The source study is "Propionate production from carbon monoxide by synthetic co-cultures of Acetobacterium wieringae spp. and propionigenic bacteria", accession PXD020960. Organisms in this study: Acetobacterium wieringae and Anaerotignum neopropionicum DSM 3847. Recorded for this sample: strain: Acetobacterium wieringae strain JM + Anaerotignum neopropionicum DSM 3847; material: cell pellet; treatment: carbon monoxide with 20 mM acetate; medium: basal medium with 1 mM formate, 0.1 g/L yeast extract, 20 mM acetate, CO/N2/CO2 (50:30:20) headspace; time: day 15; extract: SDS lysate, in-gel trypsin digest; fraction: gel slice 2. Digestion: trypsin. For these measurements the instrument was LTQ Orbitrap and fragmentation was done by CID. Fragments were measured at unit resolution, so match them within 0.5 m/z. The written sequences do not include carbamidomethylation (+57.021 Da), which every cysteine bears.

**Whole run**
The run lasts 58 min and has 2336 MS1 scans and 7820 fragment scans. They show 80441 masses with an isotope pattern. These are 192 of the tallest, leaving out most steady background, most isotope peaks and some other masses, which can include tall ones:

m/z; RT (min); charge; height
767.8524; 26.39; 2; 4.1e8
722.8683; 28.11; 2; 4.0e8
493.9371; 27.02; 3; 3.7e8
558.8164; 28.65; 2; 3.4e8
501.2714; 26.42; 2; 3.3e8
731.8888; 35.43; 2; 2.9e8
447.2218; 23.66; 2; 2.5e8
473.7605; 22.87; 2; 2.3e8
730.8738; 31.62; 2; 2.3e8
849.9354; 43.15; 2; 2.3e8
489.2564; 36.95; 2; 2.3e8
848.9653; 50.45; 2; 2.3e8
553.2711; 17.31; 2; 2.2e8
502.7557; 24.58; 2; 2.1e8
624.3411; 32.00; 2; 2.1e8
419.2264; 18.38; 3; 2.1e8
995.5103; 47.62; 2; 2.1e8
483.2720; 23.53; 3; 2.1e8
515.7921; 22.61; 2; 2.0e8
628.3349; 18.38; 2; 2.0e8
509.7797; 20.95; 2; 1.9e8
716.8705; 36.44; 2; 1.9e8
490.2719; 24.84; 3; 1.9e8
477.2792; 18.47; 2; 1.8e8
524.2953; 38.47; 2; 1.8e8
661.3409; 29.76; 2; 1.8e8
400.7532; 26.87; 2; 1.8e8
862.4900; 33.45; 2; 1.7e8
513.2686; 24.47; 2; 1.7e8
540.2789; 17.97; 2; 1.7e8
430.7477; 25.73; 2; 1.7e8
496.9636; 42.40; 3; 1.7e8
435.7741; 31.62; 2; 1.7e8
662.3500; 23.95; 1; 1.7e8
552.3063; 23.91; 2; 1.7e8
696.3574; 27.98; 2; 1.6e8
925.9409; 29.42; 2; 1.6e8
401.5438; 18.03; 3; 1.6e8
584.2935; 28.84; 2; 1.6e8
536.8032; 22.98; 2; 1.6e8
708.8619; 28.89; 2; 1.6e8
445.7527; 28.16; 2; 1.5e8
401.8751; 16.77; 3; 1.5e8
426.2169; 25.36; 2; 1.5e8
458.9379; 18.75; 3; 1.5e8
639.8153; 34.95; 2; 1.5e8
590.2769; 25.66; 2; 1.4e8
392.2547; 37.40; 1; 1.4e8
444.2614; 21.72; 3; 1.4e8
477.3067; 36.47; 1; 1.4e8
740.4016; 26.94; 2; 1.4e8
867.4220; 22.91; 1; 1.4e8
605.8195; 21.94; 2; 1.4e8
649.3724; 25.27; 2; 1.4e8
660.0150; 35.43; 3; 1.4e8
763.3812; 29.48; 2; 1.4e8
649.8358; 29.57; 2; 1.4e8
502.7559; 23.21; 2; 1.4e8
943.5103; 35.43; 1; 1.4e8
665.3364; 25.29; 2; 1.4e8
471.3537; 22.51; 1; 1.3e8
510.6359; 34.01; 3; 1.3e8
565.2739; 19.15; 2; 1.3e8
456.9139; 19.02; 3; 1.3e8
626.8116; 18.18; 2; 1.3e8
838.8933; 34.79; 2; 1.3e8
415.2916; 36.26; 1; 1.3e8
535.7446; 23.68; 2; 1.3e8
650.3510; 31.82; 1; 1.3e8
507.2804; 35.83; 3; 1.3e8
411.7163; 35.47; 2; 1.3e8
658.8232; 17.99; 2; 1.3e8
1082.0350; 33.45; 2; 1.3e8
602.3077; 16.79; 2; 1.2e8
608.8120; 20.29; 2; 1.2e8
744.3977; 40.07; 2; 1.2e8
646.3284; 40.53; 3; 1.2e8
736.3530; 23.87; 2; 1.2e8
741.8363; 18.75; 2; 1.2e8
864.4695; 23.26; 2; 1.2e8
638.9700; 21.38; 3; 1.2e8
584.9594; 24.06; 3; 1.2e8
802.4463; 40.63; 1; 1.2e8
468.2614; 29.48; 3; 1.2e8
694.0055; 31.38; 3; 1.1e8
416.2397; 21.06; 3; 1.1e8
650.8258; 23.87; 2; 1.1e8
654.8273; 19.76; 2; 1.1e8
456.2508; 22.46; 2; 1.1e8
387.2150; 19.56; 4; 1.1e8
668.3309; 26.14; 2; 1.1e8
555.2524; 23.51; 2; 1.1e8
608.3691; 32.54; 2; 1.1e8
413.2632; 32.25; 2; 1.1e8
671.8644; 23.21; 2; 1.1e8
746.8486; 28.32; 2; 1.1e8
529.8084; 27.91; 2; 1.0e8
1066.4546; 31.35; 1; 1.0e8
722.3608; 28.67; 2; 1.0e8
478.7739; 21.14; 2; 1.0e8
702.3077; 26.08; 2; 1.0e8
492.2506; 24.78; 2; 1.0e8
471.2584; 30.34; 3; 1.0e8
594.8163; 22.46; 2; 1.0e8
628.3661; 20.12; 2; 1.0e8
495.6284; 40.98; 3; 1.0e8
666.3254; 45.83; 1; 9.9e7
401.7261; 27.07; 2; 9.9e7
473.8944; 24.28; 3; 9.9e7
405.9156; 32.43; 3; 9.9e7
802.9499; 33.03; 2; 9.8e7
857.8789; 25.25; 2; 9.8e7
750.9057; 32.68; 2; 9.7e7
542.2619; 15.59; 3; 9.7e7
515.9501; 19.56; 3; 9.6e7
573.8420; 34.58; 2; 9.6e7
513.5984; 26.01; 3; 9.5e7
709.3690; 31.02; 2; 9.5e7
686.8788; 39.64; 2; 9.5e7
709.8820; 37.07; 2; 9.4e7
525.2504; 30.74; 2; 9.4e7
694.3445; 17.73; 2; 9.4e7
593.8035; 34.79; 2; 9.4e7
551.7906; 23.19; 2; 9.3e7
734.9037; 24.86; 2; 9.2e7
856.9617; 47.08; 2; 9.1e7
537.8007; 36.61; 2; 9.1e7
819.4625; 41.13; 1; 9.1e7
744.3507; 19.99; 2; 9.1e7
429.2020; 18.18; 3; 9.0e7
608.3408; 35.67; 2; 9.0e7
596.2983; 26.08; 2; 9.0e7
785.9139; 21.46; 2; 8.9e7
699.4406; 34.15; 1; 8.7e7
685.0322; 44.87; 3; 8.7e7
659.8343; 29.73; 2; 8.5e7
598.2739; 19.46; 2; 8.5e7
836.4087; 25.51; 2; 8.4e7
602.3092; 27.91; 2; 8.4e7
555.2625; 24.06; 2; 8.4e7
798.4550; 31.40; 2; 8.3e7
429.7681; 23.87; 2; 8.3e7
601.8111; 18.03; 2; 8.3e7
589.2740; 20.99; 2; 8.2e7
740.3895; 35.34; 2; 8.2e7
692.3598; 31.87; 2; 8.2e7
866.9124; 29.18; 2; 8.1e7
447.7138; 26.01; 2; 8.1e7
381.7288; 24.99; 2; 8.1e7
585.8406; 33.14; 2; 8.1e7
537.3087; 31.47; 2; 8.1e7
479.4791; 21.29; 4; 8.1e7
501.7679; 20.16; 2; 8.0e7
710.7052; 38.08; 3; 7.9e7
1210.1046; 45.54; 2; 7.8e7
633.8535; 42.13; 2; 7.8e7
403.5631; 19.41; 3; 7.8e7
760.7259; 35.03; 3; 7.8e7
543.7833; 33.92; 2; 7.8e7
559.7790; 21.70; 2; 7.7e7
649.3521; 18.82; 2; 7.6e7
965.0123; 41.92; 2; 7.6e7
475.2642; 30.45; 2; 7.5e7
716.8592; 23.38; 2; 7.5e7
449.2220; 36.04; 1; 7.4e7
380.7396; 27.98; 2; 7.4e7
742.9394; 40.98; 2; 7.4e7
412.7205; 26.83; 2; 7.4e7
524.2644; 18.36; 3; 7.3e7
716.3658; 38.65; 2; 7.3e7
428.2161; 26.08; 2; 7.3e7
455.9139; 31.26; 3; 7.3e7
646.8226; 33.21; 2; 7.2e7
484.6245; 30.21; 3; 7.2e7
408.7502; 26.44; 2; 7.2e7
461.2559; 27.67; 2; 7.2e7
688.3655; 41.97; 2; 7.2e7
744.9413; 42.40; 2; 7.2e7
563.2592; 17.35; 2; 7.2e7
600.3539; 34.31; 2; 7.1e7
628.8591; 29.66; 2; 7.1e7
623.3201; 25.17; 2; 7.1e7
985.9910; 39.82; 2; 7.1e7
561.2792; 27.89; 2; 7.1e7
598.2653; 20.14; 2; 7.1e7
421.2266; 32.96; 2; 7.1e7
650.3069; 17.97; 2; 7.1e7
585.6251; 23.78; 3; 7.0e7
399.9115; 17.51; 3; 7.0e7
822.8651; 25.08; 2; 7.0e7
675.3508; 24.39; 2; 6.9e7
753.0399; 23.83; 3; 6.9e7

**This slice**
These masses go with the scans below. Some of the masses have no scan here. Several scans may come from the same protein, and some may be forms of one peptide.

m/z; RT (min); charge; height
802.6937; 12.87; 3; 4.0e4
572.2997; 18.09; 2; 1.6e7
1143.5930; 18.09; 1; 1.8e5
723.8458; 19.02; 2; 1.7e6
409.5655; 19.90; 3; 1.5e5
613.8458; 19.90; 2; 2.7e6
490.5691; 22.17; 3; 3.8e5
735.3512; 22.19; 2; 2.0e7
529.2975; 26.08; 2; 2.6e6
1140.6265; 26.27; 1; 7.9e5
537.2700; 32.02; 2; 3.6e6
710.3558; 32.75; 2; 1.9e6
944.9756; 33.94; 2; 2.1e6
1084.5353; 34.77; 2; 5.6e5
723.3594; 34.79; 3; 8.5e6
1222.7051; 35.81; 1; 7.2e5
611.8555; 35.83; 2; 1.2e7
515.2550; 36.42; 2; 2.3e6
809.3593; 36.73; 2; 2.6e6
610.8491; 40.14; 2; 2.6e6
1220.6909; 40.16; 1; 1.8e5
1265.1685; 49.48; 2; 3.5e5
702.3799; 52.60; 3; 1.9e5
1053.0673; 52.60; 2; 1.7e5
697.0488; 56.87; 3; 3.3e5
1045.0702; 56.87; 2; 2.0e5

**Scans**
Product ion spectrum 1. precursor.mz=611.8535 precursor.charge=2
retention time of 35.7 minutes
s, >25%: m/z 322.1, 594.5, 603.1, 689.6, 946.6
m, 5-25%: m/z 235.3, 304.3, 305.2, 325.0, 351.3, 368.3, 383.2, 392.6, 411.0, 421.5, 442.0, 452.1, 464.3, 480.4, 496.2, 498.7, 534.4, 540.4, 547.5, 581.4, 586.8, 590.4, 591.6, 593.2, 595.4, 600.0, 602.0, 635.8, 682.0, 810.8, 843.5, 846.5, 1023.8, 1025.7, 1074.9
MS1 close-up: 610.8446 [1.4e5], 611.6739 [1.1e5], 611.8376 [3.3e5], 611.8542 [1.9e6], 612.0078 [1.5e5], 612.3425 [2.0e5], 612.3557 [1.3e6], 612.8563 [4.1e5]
Peak annotations: 590.4 (y6), 689.6 (y7), 946.6 (y10), 534.4 (b5), 421.5 (b4 or y9-18^2+), 603.1 (precursor-18^2+)
Proposed peptides:
- YLSGIVAGLTTK (0.90)

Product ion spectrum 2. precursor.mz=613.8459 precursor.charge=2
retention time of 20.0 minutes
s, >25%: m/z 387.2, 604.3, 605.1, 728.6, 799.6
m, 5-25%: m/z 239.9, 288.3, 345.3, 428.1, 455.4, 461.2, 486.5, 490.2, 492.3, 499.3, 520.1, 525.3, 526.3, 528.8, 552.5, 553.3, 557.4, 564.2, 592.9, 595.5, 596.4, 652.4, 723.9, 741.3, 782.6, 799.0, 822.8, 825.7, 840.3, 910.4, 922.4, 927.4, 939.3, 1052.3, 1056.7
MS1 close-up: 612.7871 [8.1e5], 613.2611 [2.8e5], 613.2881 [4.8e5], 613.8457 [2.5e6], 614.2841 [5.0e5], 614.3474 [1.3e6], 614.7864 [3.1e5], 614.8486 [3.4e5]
Peak annotations: 288.3 (y2), 387.2 (y3), 486.5 (y4), 557.4 (y5), 728.6 (y7), 799.6 (y8), 927.4 (y9), 1056.7 (y10), 528.8 (y10^2+), 564.2 (y11^2+), 428.1 (b4), 499.3 (b5), 741.3 (b8), 840.3 (b9), 939.3 (b10), 782.6 (y8-17), 910.4 (y9-17), 595.5 (b6-18), 652.4 (b7-18), 922.4 (b10-17), 596.4 (b6-17 or y6-18)
Proposed peptides:
- VAEQANGAVVLR (0.99)

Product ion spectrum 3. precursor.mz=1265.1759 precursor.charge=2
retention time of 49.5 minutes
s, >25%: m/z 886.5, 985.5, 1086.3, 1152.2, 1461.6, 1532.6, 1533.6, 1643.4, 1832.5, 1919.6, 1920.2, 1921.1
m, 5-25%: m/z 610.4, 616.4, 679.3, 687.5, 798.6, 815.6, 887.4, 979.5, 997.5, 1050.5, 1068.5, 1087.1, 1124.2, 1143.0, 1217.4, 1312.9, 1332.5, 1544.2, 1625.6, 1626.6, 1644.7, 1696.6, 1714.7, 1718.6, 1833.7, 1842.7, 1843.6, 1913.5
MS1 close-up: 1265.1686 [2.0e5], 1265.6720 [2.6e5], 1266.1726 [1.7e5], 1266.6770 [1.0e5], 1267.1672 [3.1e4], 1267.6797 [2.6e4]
Peak annotations: 616.4 (y6), 687.5 (y7), 815.6 (y8), 886.5 (y9), 985.5 (y10), 1086.3 (y11), 1217.4 (y12), 1332.5 (y13), 1461.6 (y14), 1532.6 (y15), 1718.6 (y17), 1919.6 (y20), 1152.2 (y25^2+), 610.4 (b7), 997.5 (b12), 1068.5 (b13), 1643.4 (b18), 1714.7 (b19), 1842.7 (b20), 1143.0 (y25-18^2+), 679.3 (b8-18), 979.5 (b12-18), 1050.5 (b13-18), 1625.6 (b18-18), 1696.6 (b19-18), 887.4 (y9 isotope), 1533.6 (y15 isotope), 1626.6 (b18-18 isotope)
Proposed peptides:
- IIGGIGVSGGSVAEDMTVAQAGLDALK (0.50)
- IIGGIGVSGGSVAEDMTVAQAGLDAIK (0.50)
The I/L forms fit the peaks equally well.

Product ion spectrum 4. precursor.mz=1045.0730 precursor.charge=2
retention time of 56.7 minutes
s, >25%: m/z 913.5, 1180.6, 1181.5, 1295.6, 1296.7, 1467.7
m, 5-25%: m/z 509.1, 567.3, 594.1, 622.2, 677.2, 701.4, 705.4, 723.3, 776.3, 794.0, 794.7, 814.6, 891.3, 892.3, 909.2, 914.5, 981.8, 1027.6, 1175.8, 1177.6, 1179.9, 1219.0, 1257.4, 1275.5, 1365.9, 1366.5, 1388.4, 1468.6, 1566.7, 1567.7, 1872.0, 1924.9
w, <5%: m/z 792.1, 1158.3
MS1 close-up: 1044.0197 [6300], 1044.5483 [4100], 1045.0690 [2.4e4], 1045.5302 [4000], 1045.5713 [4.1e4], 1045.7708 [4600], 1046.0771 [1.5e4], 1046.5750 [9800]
Peak annotations: 701.4 (y7), 814.6 (y8), 913.5 (y9), 1180.6 (y12), 1295.6 (y13), 1366.5 (y14), 1467.7 (y15), 1566.7 (y16), 622.2 (b5), 723.3 (b6), 794.0 (b7), 909.2 (b8), 1275.5 (b12), 1388.4 (b13), 1872.0 (b18), 705.4 (b6-18), 776.3 (b7-18), 891.3 (b8-18), 1158.3 (b11-18), 1257.4 (b12-18), 1924.9 (b19-18), 594.1 (a5), 892.3 (b8-18 isotope), 914.5 (y9 isotope), 1181.5 (y12 isotope), 1296.7 (y13 isotope), 1468.6 (y15 isotope), 1567.7 (y16 isotope)
Proposed peptides:
- IYDMVTADPAVVLGEIALAK (0.90)

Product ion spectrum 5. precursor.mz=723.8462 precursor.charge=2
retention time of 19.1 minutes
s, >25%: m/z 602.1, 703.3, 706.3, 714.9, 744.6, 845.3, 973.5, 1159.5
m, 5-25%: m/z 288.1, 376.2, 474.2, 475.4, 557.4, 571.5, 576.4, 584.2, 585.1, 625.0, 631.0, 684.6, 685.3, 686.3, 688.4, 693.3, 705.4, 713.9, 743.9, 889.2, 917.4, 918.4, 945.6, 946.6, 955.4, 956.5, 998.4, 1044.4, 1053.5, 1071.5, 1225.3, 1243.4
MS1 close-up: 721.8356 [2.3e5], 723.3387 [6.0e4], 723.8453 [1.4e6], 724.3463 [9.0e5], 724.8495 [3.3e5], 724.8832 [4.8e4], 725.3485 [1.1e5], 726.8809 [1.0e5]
Peak annotations: 376.2 (y4), 576.4 (y6), 744.6 (y8), 845.3 (y9), 973.5 (y10), 1044.4 (y11), 1159.5 (y12), 631.0 (y13^2+), 288.1 (b2), 474.2 (b4), 602.1 (b5), 703.3 (b6), 1071.5 (b10), 1243.4 (b12), 956.5 (y10-17), 584.2 (b5-18), 685.3 (b6-18), 1053.5 (b10-18), 1225.3 (b12-18), 714.9 (precursor-18^2+)
Proposed peptides:
- WTDAQTPATVGDGK (0.99)

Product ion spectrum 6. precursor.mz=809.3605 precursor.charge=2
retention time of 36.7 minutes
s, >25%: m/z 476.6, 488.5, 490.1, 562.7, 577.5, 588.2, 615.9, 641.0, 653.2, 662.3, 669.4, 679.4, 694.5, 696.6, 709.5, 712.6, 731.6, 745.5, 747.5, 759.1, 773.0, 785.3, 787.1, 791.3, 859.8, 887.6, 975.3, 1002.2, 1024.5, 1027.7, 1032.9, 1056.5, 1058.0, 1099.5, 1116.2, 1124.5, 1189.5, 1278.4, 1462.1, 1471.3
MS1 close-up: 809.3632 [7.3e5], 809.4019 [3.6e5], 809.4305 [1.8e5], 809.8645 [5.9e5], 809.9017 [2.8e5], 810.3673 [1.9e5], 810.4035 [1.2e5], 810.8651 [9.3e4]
Peak annotations: 1002.2 (y8), 1116.2 (y9), 615.9 (b5), 1471.3 (b12)
Proposed peptides:
- LCDLNDYFTEAEK (0.99)

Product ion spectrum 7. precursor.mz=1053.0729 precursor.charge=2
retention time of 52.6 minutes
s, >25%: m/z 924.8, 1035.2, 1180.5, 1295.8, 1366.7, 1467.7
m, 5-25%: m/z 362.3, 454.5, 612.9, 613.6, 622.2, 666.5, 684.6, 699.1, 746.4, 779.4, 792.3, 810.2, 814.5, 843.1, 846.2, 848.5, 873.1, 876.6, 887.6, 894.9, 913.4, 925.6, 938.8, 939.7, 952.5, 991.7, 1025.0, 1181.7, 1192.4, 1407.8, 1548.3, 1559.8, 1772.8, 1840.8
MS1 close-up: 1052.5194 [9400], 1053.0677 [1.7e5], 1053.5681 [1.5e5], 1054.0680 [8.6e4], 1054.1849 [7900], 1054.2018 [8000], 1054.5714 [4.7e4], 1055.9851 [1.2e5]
Against scan 4, the neutral mass is about 16.00 Da heavier. Shared peaks include scan 4's y8, y9, y12, y13, y14 and y15. Shifted by that mass: that scan's b7 to 810.2, b8 to 925.6.
Peak annotations: 814.5 (y8), 913.4 (y9), 1180.5 (y12), 1295.8 (y13), 1366.7 (y14), 1467.7 (y15), 810.2 (b7), 925.6 (b8), 1192.4 (b11), 848.5 (y17-18^2+), 792.3 (b7-18), 1181.7 (y12 isotope)
Proposed peptides:
- IYDM[Oxidation]VTADPAVVLGEIALAK (0.90)

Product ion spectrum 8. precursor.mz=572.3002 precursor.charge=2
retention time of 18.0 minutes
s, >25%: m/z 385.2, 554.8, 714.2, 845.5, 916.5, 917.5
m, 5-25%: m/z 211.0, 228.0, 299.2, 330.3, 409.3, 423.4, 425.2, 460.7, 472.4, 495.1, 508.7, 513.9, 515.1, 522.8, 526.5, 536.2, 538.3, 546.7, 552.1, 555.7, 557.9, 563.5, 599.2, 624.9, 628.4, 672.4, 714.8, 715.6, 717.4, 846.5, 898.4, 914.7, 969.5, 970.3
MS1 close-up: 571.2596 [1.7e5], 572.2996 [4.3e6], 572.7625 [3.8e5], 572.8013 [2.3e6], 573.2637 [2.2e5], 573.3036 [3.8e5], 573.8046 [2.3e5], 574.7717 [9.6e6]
Peak annotations: 385.2 (y3), 472.4 (y4), 714.2 (y6), 845.5 (y7), 423.4 (y7^2+), 916.5 (y8), 522.8 (y9^2+), 228.0 (b2), 299.2 (b3), 672.4 (b6), 969.5 (b9), 898.4 (y8-18), 513.9 (y9-18^2+), 211.0 (b2-17), 563.5 (precursor-18^2+), 846.5 (y7 isotope), 917.5 (y8 isotope)
Proposed peptides:
- VQAMQNSPIR (0.99)

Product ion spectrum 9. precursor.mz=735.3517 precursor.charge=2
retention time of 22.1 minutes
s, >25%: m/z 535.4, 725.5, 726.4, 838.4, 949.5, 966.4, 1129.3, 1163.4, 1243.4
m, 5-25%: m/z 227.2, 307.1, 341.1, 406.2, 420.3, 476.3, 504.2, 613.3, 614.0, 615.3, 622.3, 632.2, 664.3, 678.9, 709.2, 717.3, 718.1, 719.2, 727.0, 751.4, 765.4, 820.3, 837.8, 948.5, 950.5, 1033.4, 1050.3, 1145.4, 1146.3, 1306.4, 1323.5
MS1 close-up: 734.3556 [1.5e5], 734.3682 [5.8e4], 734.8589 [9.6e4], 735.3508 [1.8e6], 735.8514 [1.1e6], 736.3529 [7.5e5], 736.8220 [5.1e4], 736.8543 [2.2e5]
Peak annotations: 307.1 (y2), 420.3 (y3), 535.4 (y4), 664.3 (y5), 751.4 (y6), 838.4 (y7), 966.4 (y8), 1129.3 (y9), 1243.4 (y10), 622.3 (y10^2+), 678.9 (y11^2+), 227.2 (b2), 341.1 (b3), 504.2 (b4), 632.2 (b5), 719.2 (b6), 1050.3 (b9), 1163.4 (b10), 1323.5 (b11), 820.3 (y7-18), 613.3 (y10-18^2+), 615.3 (b5-17), 1033.4 (b9-17), 1145.4 (b10-18), 1306.4 (b11-17), 476.3 (a4)
Proposed peptides:
- LINYQSSEDICK (0.99)

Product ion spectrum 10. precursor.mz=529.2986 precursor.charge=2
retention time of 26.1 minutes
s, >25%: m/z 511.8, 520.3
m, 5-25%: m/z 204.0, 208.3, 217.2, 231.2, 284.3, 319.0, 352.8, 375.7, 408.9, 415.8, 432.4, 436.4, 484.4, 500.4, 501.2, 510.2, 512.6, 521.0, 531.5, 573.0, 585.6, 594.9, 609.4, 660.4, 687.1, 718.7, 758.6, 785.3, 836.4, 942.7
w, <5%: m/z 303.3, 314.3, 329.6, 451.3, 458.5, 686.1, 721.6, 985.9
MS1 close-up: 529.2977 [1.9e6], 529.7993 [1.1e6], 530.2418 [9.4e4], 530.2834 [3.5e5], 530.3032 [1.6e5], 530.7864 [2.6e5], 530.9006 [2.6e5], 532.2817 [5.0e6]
Peak annotations: 204.0 (y2), 319.0 (y3), 432.4 (y4), 660.4 (y6), 408.9 (y8^2+), 510.2 (b5-17), 609.4 (b6-17), 721.6 (b7-18), 836.4 (b8-18), 520.3 (precursor-18^2+)
Proposed peptides:
- QLGVEVIDGK (0.99)

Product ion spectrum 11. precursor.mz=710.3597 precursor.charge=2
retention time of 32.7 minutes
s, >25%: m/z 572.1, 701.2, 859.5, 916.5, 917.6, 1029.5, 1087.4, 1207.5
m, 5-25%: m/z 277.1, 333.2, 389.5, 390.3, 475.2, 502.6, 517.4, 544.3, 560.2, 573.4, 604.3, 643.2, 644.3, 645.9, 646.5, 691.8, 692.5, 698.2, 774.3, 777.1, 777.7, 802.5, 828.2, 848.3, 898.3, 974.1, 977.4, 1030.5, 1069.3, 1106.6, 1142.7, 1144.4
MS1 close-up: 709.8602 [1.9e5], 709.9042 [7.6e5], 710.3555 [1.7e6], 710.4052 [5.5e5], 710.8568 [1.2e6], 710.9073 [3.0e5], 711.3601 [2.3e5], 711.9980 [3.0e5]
Peak annotations: 333.2 (y3), 517.4 (y5), 646.5 (y6), 777.1 (y7), 848.3 (y8), 977.4 (y9), 1106.6 (y10), 1207.5 (y11), 604.3 (y11^2+), 572.1 (b5), 643.2 (b6), 774.3 (b7), 1087.4 (b10), 1144.4 (b11), 1069.3 (b10-18), 544.3 (a5), 701.2 (precursor-18^2+)
Proposed peptides:
- VITEEAMEALGEK (0.99)

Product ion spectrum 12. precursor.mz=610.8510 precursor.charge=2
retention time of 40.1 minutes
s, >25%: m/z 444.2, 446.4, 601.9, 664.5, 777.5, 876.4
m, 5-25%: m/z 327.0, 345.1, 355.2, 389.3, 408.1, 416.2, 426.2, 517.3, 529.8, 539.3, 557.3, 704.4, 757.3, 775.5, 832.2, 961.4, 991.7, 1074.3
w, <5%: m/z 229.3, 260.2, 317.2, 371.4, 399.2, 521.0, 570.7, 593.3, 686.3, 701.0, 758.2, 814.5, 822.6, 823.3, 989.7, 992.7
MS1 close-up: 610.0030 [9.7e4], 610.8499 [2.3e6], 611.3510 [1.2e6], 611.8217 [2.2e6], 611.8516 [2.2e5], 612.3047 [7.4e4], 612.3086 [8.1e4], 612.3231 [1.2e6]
Peak annotations: 260.2 (y2), 446.4 (y4), 517.3 (y5), 664.5 (y6), 777.5 (y7), 876.4 (y8), 989.7 (y9), 345.1 (b4), 444.2 (b5), 557.3 (b6), 704.4 (b7), 775.5 (b8), 832.2 (b9), 961.4 (b10), 529.8 (y10-18^2+), 327.0 (b4-18), 426.2 (b5-18), 539.3 (b6-18), 686.3 (b7-18), 757.3 (b8-18), 814.5 (b9-18), 317.2 (a4), 416.2 (a5), 601.9 (precursor-18^2+), 758.2 (b8-18 isotope)
Proposed peptides:
- SGSLVIFAGELK (0.99)

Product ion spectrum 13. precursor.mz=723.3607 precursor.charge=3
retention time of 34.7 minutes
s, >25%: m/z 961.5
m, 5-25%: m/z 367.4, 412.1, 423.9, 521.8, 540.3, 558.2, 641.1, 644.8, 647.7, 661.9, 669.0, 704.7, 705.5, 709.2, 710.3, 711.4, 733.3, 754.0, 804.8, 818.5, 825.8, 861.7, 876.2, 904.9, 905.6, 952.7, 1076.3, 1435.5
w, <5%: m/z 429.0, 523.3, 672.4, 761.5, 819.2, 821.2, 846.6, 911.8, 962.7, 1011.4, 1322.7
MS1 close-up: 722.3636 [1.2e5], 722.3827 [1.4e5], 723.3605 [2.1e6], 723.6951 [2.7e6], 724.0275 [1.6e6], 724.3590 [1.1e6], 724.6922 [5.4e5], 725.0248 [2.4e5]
Peak annotations: 733.3 (y6), 367.4 (y6^2+), 846.6 (y7), 423.9 (y7^2+), 761.5 (y12^2+), 804.8 (y13^2+), 861.7 (y14^2+), 904.9 (y15^2+), 961.5 (y16^2+), 1322.7 (b11), 661.9 (b11^2+), 1435.5 (b12), 911.8 (b15^2+), 672.4 (y11-18^2+), 709.2 (b12-18^2+)
Proposed peptides:
- FVLSLSCEKEELPECVTK (0.99)

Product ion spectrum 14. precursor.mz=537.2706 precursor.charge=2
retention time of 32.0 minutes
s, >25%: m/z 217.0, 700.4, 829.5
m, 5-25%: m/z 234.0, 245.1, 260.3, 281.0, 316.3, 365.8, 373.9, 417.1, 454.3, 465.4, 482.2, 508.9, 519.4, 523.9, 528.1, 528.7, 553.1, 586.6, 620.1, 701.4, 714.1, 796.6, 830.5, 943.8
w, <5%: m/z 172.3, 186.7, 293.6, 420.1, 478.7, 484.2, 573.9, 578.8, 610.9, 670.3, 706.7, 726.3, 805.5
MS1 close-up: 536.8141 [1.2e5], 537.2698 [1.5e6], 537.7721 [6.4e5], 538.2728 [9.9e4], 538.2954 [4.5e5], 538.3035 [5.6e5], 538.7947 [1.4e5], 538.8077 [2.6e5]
Peak annotations: 234.0 (y2), 454.3 (y4), 553.1 (y5), 700.4 (y6), 829.5 (y7), 245.1 (b2), 373.9 (b3), 620.1 (b5), 217.0 (a2 or y2-17), 528.1 (precursor-18^2+), 701.4 (y6 isotope), 830.5 (y7 isotope)
Proposed peptides:
- MIEFVYGSK (0.99)

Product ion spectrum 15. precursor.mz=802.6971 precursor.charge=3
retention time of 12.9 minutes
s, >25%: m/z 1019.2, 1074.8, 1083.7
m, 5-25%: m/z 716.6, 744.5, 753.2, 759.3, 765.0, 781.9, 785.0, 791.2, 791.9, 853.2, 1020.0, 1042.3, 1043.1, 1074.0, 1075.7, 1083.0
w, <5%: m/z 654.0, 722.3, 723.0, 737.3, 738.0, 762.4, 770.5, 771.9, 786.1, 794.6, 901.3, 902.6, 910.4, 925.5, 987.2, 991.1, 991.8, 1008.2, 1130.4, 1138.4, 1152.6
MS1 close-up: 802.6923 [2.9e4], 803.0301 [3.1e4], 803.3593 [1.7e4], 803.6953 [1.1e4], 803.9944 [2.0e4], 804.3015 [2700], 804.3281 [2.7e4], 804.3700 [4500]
Peak annotations: 737.3 (y7), 925.5 (y9), 753.2 (y14^2+), 853.2 (y16^2+), 910.4 (y17^2+), 1019.2 (y19^2+), 1083.0 (y20^2+), 785.0 (b14^2+), 1074.0 (y20-18^2+)
Proposed peptides:
- IQQGCDVTAQHQDSTATM[Oxidation]EAAK (0.90)

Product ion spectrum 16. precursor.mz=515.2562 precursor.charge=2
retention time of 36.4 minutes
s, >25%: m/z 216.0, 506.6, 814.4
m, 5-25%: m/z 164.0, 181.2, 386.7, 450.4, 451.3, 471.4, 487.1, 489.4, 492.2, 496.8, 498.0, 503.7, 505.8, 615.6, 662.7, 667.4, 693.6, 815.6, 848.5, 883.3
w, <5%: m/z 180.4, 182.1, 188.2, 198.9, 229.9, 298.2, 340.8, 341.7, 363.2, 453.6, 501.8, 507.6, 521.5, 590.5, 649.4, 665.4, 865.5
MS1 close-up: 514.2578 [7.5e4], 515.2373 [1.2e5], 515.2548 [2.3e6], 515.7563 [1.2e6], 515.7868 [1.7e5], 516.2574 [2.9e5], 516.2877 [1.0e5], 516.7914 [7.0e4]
Peak annotations: 667.4 (y5), 814.4 (y6), 216.0 (b2), 363.2 (b3), 492.2 (b4), 883.3 (b7), 649.4 (y5-18), 198.9 (b2-17), 865.5 (b7-18), 188.2 (a2), 506.6 (precursor-18^2+), 815.6 (y6 isotope)
Proposed peptides:
- SQFEPFFK (0.99)

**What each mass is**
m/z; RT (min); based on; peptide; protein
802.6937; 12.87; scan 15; IQQGCDVTAQHQDSTATM[Oxidation]EAAK; BMP family ABC transporter substrate-binding protein (A0A1F2PES9)
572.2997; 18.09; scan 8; VQAMQNSPIR; Aminotransferase (A0A136WD18)
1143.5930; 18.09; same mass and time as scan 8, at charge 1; VQAMQNSPIR; Aminotransferase (A0A136WD18)
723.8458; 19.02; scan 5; WTDAQTPATVGDGK; Extracellular solute-binding protein (A0A5D0WHG0)
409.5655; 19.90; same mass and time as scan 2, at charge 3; VAEQANGAVVLR; pnp
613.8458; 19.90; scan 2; VAEQANGAVVLR; pnp
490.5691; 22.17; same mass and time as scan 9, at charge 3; LINYQSSEDICK; Twitching motility protein PilT (A0A5D0WIJ7)
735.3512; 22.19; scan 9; LINYQSSEDICK; Twitching motility protein PilT (A0A5D0WIJ7)
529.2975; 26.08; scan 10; QLGVEVIDGK; Extracellular solute-binding protein (A0A5D0WHG0)
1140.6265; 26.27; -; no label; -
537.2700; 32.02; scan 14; MIEFVYGSK; Twitching motility protein PilT (A0A5D0WIJ7)
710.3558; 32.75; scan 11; VITEEAMEALGEK; pnp
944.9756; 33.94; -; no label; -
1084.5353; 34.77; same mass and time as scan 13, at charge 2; FVLSLSCEKEELPECVTK; Twitching motility protein PilT (A0A5D0WIJ7)
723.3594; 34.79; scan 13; FVLSLSCEKEELPECVTK; Twitching motility protein PilT (A0A5D0WIJ7)
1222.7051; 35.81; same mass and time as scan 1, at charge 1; YLSGIVAGLTTK; BMP family ABC transporter substrate-binding protein (A0A1F2PES9)
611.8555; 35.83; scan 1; YLSGIVAGLTTK; BMP family ABC transporter substrate-binding protein (A0A1F2PES9)
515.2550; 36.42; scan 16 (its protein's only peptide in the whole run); SQFEPFFK; Flavodoxin (A0A5D0WTS9) (rests on one peptide)
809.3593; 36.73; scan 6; LCDLNDYFTEAEK; Extracellular solute-binding protein (A0A5D0WHG0)
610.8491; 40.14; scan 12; SGSLVIFAGELK; BMP family ABC transporter substrate-binding protein (A0A1F2PES9)
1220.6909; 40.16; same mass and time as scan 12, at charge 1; SGSLVIFAGELK; BMP family ABC transporter substrate-binding protein (A0A1F2PES9)
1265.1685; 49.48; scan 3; IIGGIGVSGGSVAEDMTVAQAGLDALK (I or L uncertain); Heme-binding protein (A0A1F2PFQ7)
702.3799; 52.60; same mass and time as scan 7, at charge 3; IYDM[Oxidation]VTADPAVVLGEIALAK; fprA1
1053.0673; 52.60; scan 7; IYDM[Oxidation]VTADPAVVLGEIALAK; fprA1
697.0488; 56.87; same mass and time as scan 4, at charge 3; IYDMVTADPAVVLGEIALAK; fprA1
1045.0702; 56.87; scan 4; IYDMVTADPAVVLGEIALAK; fprA1

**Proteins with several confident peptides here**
- Scans 1, 12 and 15: 3 peptides of BMP family ABC transporter substrate-binding protein (ACWI_25320, A0A1F2PES9, Acetobacterium wieringae). These scans cover residues 145-156, 213-234 and 319-330 of its 364 residues.
- Scans 2 and 11: 2 peptides of Polyribonucleotide nucleotidyltransferase (pnp, A0A136WDG9, Anaerotignum neopropionicum). These scans cover residues 21-32 and 271-283 of its 715 residues.
- Scans 5, 6 and 10: 3 peptides of Extracellular solute-binding protein (FXB42_15660, A0A5D0WHG0, Acetobacterium wieringae). These scans cover residues 118-130, 197-210 and 228-237 of its 486 residues.
- Scans 9, 13 and 14: 3 peptides of Twitching motility protein PilT (FXB42_14000, A0A5D0WIJ7, Acetobacterium wieringae). These scans cover residues 1-9, 90-101 and 117-134 of its 136 residues.